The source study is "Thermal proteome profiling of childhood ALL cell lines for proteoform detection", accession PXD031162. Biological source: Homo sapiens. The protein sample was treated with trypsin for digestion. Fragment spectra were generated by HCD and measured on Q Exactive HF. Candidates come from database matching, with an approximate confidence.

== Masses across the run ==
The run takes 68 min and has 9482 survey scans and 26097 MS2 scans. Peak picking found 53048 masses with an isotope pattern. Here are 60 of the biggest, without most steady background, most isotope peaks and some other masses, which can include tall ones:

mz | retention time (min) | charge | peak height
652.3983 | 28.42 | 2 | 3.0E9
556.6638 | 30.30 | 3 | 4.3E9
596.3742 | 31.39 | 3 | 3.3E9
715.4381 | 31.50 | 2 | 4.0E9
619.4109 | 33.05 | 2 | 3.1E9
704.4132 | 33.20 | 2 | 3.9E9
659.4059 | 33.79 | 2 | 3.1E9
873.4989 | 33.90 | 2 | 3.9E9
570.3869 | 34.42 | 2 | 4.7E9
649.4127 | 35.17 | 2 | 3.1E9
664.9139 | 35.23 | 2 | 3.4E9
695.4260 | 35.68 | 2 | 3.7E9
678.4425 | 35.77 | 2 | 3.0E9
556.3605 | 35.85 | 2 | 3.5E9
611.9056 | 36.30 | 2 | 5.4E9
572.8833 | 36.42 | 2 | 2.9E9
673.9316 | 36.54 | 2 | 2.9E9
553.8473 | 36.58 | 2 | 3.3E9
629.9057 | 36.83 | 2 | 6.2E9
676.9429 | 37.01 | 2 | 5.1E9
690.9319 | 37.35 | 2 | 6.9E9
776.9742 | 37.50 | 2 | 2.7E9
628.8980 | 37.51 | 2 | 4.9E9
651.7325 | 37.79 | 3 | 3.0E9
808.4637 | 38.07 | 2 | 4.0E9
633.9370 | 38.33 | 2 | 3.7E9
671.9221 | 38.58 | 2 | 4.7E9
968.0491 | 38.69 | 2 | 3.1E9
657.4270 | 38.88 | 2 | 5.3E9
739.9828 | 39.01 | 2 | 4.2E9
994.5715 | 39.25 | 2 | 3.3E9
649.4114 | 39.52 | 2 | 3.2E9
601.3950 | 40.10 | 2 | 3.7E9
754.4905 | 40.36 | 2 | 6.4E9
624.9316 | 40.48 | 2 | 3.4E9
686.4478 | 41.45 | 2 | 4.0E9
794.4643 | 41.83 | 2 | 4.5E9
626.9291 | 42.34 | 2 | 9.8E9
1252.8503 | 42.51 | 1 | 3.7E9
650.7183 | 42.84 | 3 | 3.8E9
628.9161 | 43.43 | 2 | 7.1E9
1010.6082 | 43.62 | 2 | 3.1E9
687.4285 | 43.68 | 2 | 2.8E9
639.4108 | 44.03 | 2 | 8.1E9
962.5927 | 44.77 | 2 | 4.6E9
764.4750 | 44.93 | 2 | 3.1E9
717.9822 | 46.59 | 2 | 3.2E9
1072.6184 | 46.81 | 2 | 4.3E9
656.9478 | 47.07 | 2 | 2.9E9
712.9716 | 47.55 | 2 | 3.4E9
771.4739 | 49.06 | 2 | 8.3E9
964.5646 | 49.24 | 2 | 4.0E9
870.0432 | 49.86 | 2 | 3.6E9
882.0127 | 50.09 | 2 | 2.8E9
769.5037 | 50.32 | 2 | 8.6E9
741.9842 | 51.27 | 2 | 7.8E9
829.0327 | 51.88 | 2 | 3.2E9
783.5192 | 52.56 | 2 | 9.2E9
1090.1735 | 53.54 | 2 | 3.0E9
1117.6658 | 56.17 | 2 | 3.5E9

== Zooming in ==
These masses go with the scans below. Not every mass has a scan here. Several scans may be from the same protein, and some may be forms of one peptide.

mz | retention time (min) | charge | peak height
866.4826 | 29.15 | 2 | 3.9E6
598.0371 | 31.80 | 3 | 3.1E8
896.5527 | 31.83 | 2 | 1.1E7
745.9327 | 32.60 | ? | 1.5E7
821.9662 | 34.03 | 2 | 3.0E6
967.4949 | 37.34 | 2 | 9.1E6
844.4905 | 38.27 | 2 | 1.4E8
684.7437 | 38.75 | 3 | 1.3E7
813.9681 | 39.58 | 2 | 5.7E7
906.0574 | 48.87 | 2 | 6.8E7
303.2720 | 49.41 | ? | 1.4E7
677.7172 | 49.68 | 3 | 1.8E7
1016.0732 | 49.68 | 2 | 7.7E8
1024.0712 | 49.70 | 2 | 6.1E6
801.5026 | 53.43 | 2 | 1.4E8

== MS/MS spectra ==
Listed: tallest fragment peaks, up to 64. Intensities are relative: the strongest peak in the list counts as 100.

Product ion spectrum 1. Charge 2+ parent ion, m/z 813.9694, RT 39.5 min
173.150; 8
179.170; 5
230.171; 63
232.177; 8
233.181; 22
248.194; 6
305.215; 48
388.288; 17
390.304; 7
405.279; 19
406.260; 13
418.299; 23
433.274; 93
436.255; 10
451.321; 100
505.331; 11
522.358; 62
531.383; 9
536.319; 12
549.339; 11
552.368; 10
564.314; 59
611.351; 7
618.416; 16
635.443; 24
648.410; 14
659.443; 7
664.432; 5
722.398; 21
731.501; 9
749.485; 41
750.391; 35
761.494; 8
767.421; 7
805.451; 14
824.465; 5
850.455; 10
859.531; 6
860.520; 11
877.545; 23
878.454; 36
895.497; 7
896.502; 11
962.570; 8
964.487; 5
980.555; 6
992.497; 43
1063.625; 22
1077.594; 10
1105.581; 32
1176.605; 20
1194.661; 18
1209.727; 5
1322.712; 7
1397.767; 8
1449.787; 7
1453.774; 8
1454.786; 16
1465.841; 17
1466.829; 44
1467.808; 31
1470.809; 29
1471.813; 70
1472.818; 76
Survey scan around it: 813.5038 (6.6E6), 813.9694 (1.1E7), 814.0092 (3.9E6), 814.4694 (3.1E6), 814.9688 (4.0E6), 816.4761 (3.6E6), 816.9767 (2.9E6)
Best candidate: [TMTpro]-QMWQNLAK[TMTpro]
Certainty: 99%
Fragment ions:
451.321 y1
522.358 y2
635.443 y3
749.485 y4
877.545 y5
1063.625 y6
1194.661 y7
433.274 b1
564.314 b2
750.391 b3
878.454 b4
992.497 b5
1105.581 b6
505.331 y2-NH3
618.416 y3-NH3
860.520 y5-NH3
405.279 a1
536.319 a2
722.398 a3
850.455 a4
805.451 precursor-NH3 2+
305.215 cleaved tag

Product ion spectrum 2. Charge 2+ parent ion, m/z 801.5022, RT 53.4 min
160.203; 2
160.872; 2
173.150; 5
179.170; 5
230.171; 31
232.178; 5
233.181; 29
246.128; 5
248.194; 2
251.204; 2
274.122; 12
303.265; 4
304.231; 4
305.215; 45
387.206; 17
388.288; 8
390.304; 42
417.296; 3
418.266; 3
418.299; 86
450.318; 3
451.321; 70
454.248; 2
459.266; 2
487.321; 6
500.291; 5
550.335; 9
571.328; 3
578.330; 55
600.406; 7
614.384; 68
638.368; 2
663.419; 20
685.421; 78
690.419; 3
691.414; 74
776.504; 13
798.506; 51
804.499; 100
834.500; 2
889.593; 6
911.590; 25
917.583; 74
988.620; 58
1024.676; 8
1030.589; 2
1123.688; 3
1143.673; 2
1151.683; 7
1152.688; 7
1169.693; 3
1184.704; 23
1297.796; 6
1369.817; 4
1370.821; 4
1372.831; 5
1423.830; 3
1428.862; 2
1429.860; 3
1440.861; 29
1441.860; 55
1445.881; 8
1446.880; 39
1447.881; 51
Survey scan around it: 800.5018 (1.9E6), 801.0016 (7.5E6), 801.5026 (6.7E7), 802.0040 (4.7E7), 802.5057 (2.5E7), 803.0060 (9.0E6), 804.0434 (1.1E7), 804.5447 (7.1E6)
Best candidate: [TMTpro]-IC[Carbamidomethyl]LLLAYK[TMTpro]
Certainty: 99%
Fragment ions:
451.321 y1
614.384 y2
685.421 y3
798.506 y4
911.590 y5
1024.676 y6
1184.704 y7
418.299 b1
578.330 b2
691.414 b3
804.499 b4
917.583 b5
988.620 b6
1151.683 b7
390.304 a1
550.335 a2
663.419 a3
776.504 a4
889.593 a5
1123.688 a7
246.128 C[Carbamidomethyl]L-CO internal
274.122 C[Carbamidomethyl]L internal
387.206 C[Carbamidomethyl]LL internal
500.291 C[Carbamidomethyl]LLL internal
305.215 cleaved tag
1152.688 b7 isotope

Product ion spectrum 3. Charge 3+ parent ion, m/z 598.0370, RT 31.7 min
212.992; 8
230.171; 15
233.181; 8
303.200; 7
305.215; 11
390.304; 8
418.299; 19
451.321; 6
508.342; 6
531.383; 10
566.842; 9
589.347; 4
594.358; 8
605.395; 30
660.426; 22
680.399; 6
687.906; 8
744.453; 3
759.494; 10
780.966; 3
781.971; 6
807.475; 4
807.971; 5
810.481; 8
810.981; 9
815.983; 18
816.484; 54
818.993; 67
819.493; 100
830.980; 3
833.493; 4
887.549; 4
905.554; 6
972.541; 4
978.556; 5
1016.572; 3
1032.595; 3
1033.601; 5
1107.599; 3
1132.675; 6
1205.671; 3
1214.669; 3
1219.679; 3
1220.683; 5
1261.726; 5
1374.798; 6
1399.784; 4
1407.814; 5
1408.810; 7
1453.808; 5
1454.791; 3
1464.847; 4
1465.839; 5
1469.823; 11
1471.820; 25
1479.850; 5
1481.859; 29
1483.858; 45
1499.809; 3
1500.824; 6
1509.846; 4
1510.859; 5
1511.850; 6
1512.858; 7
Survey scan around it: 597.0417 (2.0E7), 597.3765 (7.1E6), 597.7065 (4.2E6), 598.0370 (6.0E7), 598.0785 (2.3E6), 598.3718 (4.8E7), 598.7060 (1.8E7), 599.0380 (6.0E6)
Best candidate: [TMTpro]-LLEVQGSRPGK[TMTpro]
Certainty: 99%
Fragment ions:
451.321 y1
508.342 y2
605.395 y3
303.200 y3 2+
905.554 y6
1033.601 y7
1132.675 y8
566.842 y8 2+
1261.726 y9
1374.798 y10
687.906 y10 2+
418.299 b1
531.383 b2
660.426 b3
759.494 b4
887.549 b5
594.358 b8 2+
1016.572 y7-NH3
390.304 a1
305.215 cleaved tag

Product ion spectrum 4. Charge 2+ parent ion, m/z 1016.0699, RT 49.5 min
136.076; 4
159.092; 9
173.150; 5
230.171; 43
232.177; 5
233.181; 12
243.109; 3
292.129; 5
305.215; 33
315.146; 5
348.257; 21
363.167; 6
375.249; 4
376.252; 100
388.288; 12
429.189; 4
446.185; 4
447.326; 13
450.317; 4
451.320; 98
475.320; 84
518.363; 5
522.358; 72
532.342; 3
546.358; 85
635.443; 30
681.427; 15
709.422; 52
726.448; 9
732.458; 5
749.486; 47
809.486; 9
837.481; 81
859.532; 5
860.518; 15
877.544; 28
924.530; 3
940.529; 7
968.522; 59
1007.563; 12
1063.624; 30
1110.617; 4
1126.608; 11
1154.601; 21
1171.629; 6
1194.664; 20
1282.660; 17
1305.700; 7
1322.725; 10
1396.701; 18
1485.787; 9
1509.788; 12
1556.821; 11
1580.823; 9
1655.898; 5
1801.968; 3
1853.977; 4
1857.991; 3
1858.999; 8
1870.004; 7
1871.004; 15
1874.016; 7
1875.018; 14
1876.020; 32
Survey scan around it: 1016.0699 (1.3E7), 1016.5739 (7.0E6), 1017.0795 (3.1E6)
Compared with scan 1, this peptide measures about 404.20 Da heavier. Recurring here: that scan's y1, y2, y3, y4, y5, y6 and y7. Moved by the same mass: that scan's b1 to 837.481 (b5 here), b2 to 968.522 (b6 here), b3 to 1154.601 (b7 here), b4 to 1282.660 (b8 here), b5 to 1396.701 (b9 here).
Best candidate: [TMTpro]-AVAYQMWQNLAK[TMTpro]
Certainty: 99%
Fragment ions:
451.320 y1
522.358 y2
635.443 y3
749.486 y4
877.544 y5
1063.624 y6
1194.664 y7
1322.725 y8
1485.787 y9
1556.821 y10
1655.898 y11
376.252 b1
475.320 b2
546.358 b3
709.422 b4
837.481 b5
968.522 b6
1154.601 b7
1282.660 b8
1396.701 b9
1509.788 b10
1580.823 b11
732.458 y4-NH3
860.518 y5-NH3
1305.700 y8-NH3
348.257 a1
447.326 a2
518.363 a3
681.427 a4
809.486 a5
940.529 a6
1126.608 a7
1007.563 precursor-NH3 2+
243.109 QN internal
292.129 YQ internal
315.146 WQ internal
363.167 AYQ internal
429.189 WQN internal
446.185 QMW internal
136.076 imm(Y)
159.092 imm(W)
305.215 cleaved tag

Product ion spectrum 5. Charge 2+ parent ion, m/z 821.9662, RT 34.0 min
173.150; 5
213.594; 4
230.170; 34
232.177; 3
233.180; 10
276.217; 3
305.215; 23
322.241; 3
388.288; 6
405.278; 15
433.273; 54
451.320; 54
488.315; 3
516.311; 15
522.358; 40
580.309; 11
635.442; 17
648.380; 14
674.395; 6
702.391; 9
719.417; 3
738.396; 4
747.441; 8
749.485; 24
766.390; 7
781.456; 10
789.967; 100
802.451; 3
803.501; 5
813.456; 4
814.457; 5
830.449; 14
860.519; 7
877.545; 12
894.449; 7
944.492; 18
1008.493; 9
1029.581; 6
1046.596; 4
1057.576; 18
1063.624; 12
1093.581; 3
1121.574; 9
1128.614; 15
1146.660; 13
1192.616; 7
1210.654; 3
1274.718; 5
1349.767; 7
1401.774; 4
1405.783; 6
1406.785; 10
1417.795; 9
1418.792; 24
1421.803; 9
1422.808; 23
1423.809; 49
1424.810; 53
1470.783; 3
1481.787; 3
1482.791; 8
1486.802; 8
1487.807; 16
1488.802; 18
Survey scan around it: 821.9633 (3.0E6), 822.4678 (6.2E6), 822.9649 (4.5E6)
Compared with scan 1, the neutral mass is about 15.99 Da heavier. Shared peaks include scan 1's b1, y1, y2, y3, y4, y5 and y6. Shifted by that mass: that scan's b2 to 580.309, b3 to 766.390, b4 to 894.449, b5 to 1008.493, b6 to 1121.574.
Best candidate: [TMTpro]-QM[Oxidation]WQNLAK[TMTpro]
Certainty: 99%
Fragment ions:
451.320 y1
522.358 y2
635.442 y3
749.485 y4
877.545 y5
1063.624 y6
1210.654 y7
433.273 b1
580.309 b2
766.390 b3
894.449 b4
1008.493 b5
1121.574 b6
1192.616 b7
860.519 y5-NH3
1046.596 y6-NH3
1146.660 y7-CH4SO
516.311 b2-CH4SO
702.391 b3-CH4SO
830.449 b4-CH4SO
944.492 b5-CH4SO
1057.576 b6-CH4SO
1128.614 b7-CH4SO
405.278 a1
738.396 a3
1093.581 a6
789.967 precursor-CH4SO 2+
813.456 precursor-NH3 2+
305.215 cleaved tag

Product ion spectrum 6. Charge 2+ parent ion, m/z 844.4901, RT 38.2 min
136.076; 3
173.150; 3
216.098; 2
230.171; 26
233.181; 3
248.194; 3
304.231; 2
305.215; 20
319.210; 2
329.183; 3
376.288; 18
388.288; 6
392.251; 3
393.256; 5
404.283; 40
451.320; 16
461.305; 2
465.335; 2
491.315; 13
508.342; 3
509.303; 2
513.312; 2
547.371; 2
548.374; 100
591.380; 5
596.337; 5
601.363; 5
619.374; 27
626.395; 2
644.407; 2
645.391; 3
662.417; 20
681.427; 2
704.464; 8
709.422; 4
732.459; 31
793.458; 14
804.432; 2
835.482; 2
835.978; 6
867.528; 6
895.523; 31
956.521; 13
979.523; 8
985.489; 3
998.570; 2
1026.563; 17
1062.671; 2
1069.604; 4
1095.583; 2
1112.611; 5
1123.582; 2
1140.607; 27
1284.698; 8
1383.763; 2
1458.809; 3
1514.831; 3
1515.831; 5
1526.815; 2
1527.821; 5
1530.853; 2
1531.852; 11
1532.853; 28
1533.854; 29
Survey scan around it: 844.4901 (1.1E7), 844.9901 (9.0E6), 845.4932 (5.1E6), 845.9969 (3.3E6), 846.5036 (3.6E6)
Best candidate: [TMTpro]-VSQLYMNPK[TMTpro]
Certainty: 99%
Fragment ions:
451.320 y1
548.374 y2
662.417 y3
793.458 y4
956.521 y5
1069.604 y6
1284.698 y8
404.283 b1
491.315 b2
619.374 b3
732.459 b4
895.523 b5
1026.563 b6
1140.607 b7
644.407 y3-H2O
645.391 y3-NH3
601.363 b3-H2O
1123.582 b7-NH3
376.288 a1
591.380 a3
704.464 a4
867.528 a5
998.570 a6
1112.611 a7
835.482 precursor-H2O 2+
835.978 precursor-NH3 2+
216.098 SQ internal
329.183 SQL internal
136.076 imm(Y)
305.215 cleaved tag

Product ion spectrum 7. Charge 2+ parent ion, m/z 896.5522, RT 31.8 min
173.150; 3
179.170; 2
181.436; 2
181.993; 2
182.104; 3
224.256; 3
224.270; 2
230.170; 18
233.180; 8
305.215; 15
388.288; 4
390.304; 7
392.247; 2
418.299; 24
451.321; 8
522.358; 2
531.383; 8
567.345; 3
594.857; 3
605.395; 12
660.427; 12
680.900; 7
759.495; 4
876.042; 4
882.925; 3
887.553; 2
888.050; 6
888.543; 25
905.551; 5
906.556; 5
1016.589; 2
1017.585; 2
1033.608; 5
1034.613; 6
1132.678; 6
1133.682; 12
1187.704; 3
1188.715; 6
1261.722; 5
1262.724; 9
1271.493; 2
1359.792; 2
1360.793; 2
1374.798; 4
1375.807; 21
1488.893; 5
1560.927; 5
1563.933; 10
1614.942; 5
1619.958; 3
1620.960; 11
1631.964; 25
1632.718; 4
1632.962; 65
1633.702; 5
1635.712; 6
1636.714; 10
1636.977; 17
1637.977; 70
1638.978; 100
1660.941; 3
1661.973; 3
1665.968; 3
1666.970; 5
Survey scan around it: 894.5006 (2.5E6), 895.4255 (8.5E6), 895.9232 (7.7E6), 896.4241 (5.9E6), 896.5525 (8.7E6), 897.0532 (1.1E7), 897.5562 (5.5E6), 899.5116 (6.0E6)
Same neutral mass as scan 3, at another charge and at about the same time. The peaks in common include that scan's b5, y1, y3, y6, y7, y8, y9 and y10.
Best candidate: [TMTpro]-LLEVQGSRPGK[TMTpro]
Certainty: 99%
Fragment ions:
451.321 y1
605.395 y3
905.551 y6
1033.608 y7
1132.678 y8
1261.722 y9
1374.798 y10
418.299 b1
531.383 b2
660.427 b3
759.495 b4
887.553 b5
1187.704 b8
1016.589 y7-NH3
390.304 a1
305.215 cleaved tag
906.556 y6 isotope
1034.613 y7 isotope

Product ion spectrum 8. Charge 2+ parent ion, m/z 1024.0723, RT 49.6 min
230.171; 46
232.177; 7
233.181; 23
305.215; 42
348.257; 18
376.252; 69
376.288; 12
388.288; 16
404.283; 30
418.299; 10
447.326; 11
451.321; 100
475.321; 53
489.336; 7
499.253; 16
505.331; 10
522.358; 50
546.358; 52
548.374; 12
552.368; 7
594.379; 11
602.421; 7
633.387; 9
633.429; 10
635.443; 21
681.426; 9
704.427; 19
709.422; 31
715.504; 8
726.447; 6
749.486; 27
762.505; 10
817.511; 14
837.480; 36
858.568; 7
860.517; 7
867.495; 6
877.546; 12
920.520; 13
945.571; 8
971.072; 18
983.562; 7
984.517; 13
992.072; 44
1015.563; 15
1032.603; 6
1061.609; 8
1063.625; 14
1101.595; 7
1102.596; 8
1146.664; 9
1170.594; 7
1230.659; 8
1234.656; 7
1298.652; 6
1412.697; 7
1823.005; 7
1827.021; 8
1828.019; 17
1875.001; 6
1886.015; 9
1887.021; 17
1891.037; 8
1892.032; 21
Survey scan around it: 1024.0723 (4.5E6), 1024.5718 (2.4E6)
Relative to scan 4, this peptide measures about 16.00 Da heavier. Recurring here: scan 4's b4, b5, y1, y2, y3, y4, y5 and y6. Shifted by that mass: that scan's b6 to 984.517, b7 to 1170.594, b8 to 1298.652, b9 to 1412.697.
Best candidate: [TMTpro]-AVAYQM[Oxidation]WQNLAK[TMTpro]
Certainty: 99%
Fragment ions:
451.321 y1
522.358 y2
635.443 y3
749.486 y4
877.546 y5
1063.625 y6
376.252 b1
475.321 b2
546.358 b3
709.422 b4
837.480 b5
984.517 b6
1170.594 b7
1298.652 b8
1412.697 b9
505.331 y2-NH3
860.517 y5-NH3
1146.664 y7-CH4SO
920.520 b6-CH4SO
1234.656 b8-CH4SO
348.257 a1
447.326 a2
681.426 a4
992.072 precursor-CH4SO 2+
1015.563 precursor-NH3 2+
305.215 cleaved tag

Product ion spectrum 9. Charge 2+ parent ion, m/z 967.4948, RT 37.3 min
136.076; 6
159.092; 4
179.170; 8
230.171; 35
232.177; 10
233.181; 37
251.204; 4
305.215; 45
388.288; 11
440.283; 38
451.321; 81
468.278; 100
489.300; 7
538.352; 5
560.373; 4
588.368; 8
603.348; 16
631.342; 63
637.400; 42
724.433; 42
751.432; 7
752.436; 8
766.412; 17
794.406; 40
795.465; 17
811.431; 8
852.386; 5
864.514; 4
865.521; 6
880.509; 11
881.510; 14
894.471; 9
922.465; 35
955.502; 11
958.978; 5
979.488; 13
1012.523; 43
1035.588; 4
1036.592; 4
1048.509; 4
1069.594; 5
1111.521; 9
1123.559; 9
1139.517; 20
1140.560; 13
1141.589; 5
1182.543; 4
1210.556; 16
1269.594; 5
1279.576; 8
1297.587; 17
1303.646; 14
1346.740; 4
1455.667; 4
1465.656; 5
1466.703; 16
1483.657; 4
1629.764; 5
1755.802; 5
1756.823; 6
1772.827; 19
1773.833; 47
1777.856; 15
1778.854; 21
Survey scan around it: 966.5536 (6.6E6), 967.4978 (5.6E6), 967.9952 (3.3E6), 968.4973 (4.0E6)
Best candidate: [TMTpro]-YYYQGC[Carbamidomethyl]ASWK[TMTpro]
Certainty: 99%
Fragment ions:
451.321 y1
637.400 y2
724.433 y3
795.465 y4
955.502 y5
1012.523 y6
1303.646 y8
1466.703 y9
468.278 b1
631.342 b2
794.406 b3
922.465 b4
979.488 b5
1139.517 b6
1210.556 b7
1297.587 b8
1483.657 b9
1123.559 y7-NH3
1279.576 b8-H2O
1465.656 b9-H2O
440.283 a1
603.348 a2
766.412 a3
894.471 a4
1111.521 a6
1269.594 a8
1455.667 a9
958.978 precursor-NH3 2+
136.076 imm(Y)
159.092 imm(W)
305.215 cleaved tag

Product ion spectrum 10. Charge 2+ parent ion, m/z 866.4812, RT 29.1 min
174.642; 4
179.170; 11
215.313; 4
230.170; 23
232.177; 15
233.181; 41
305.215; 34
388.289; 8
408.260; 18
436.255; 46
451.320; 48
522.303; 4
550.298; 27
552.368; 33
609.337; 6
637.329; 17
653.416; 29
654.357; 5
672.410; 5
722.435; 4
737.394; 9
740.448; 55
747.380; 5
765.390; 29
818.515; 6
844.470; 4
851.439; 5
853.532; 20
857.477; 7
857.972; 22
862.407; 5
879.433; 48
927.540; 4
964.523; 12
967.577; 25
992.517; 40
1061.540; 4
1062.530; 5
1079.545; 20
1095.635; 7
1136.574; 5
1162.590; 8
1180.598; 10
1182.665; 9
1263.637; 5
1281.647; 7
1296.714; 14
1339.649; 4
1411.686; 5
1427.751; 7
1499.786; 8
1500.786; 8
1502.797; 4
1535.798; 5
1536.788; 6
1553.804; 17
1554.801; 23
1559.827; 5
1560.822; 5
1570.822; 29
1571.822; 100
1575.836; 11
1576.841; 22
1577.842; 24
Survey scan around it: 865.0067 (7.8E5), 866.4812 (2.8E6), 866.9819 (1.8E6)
Best candidate: [TMTpro]-MNSQNLSTTK[TMTpro]
Certainty: 99%
Fragment ions:
451.320 y1
552.368 y2
653.416 y3
740.448 y4
853.532 y5
967.577 y6
1095.635 y7
1182.665 y8
1296.714 y9
436.255 b1
550.298 b2
637.329 b3
765.390 b4
879.433 b5
992.517 b6
1079.545 b7
1180.598 b8
1281.647 b9
722.435 y4-H2O
747.380 b4-H2O
862.407 b5-NH3
1061.540 b7-H2O
1062.530 b7-NH3
1162.590 b8-H2O
1263.637 b9-H2O
408.260 a1
522.303 a2
609.337 a3
737.394 a4
851.439 a5
964.523 a6
857.477 precursor-H2O 2+
857.972 precursor-NH3 2+
305.215 cleaved tag

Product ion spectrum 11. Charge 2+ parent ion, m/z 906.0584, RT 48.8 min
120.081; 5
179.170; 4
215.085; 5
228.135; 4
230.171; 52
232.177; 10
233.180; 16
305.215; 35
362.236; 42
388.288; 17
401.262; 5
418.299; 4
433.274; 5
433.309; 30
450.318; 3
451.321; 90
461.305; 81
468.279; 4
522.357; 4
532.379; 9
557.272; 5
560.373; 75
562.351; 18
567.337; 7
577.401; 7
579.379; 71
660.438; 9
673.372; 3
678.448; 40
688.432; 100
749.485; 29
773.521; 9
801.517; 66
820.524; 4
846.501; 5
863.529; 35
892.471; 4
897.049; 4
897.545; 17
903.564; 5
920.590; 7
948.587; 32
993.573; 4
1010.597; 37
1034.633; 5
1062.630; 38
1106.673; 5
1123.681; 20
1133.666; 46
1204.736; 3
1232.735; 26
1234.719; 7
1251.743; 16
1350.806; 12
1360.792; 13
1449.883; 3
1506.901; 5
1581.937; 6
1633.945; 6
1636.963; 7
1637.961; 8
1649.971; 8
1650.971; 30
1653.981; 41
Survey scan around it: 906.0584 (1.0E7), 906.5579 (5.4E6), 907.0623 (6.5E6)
Best candidate: [TMTpro]-GVVQLFNAVQK[TMTpro]
Certainty: 99%
Fragment ions:
451.321 y1
579.379 y2
678.448 y3
749.485 y4
863.529 y5
1010.597 y6
1123.681 y7
1251.743 y8
1350.806 y9
1449.883 y10
362.236 b1
461.305 b2
560.373 b3
688.432 b4
801.517 b5
948.587 b6
1062.630 b7
1133.666 b8
1232.735 b9
1360.792 b10
660.438 y3-H2O
846.501 y5-NH3
993.573 y6-NH3
1234.719 y8-NH3
433.309 a2
532.379 a3
773.521 a5
920.590 a6
1034.633 a7
1204.736 a9
897.049 precursor-H2O 2+
897.545 precursor-NH3 2+
228.135 VQ internal
120.081 imm(F)
305.215 cleaved tag

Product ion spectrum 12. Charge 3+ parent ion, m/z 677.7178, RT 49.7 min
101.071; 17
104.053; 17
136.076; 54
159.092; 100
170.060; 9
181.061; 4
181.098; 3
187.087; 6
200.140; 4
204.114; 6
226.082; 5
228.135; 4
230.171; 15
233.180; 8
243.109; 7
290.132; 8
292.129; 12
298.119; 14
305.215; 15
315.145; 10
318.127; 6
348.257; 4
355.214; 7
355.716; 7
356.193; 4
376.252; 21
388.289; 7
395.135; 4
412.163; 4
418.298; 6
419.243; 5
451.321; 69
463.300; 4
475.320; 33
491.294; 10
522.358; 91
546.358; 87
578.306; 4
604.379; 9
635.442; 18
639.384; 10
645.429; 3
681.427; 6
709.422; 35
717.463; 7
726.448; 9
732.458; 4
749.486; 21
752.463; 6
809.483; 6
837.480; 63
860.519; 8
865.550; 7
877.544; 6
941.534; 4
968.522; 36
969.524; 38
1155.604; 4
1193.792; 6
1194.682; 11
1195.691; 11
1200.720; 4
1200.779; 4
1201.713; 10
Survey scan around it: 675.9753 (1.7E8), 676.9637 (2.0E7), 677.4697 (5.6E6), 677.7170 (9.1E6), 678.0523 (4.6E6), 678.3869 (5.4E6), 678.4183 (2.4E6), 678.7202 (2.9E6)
The same neutral mass as scan 4, at another charge and at about the same time. Shared peaks include scan 4's b4, b5, b6, y1, y2, y3, y4 and y5.
Best candidate: [TMTpro]-AVAYQMWQNLAK[TMTpro]
Certainty: 99%
Fragment ions:
451.321 y1
522.358 y2
635.442 y3
749.486 y4
877.544 y5
376.252 b1
475.320 b2
546.358 b3
709.422 b4
837.480 b5
968.522 b6
732.458 y4-NH3
860.519 y5-NH3
348.257 a1
681.427 a4
809.483 a5
200.140 NL-CO internal
228.135 NL internal
243.109 QN internal
290.132 MW-CO internal
292.129 YQ internal
315.145 WQ internal
318.127 MW internal
356.193 QNL internal
101.071 imm(Q)
104.053 imm(M)
136.076 imm(Y)
159.092 imm(W)
305.215 cleaved tag
969.524 b6 isotope

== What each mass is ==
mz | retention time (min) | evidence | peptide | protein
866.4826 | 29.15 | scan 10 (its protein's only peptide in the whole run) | [TMTpro]-MNSQNLSTTK[TMTpro] | WDR89 (rests on one peptide)
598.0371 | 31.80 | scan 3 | [TMTpro]-LLEVQGSRPGK[TMTpro] | PPP1CA
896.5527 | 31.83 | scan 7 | [TMTpro]-LLEVQGSRPGK[TMTpro] | PPP1CA
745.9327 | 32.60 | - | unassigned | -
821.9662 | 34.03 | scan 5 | [TMTpro]-QM[Oxidation]WQNLAK[TMTpro] | MZB1
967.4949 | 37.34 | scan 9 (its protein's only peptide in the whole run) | [TMTpro]-YYYQGC[Carbamidomethyl]ASWK[TMTpro] | XRN2 (rests on one peptide)
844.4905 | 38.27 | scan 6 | [TMTpro]-VSQLYMNPK[TMTpro] | PYGL
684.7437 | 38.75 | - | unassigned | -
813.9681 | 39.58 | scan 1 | [TMTpro]-QMWQNLAK[TMTpro] | MZB1
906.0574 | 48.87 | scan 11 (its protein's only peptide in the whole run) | [TMTpro]-GVVQLFNAVQK[TMTpro] | RRP15 (rests on one peptide)
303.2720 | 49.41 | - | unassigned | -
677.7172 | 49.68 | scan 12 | [TMTpro]-AVAYQMWQNLAK[TMTpro] | MZB1
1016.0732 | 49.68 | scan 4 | [TMTpro]-AVAYQMWQNLAK[TMTpro] | MZB1
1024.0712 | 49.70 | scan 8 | [TMTpro]-AVAYQM[Oxidation]WQNLAK[TMTpro] | MZB1
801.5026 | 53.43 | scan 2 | [TMTpro]-IC[Carbamidomethyl]LLLAYK[TMTpro] | PPP1CA (or a close relative)

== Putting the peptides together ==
- Scans 1, 4, 5, 8 and 12: 2 peptides of Marginal zone B- and B1-cell-specific protein (MZB1, Q8WU39). These scans cover residues 55-66 of its 189 residues.
- Scans 2, 3 and 7: 2 peptides of Serine/threonine-protein phosphatase PP1-alpha catalytic subunit (PPP1CA, P62136). These scans cover residues 16-26 and 104-111 of its 330 residues. 1 of the peptides could also come from a close relative.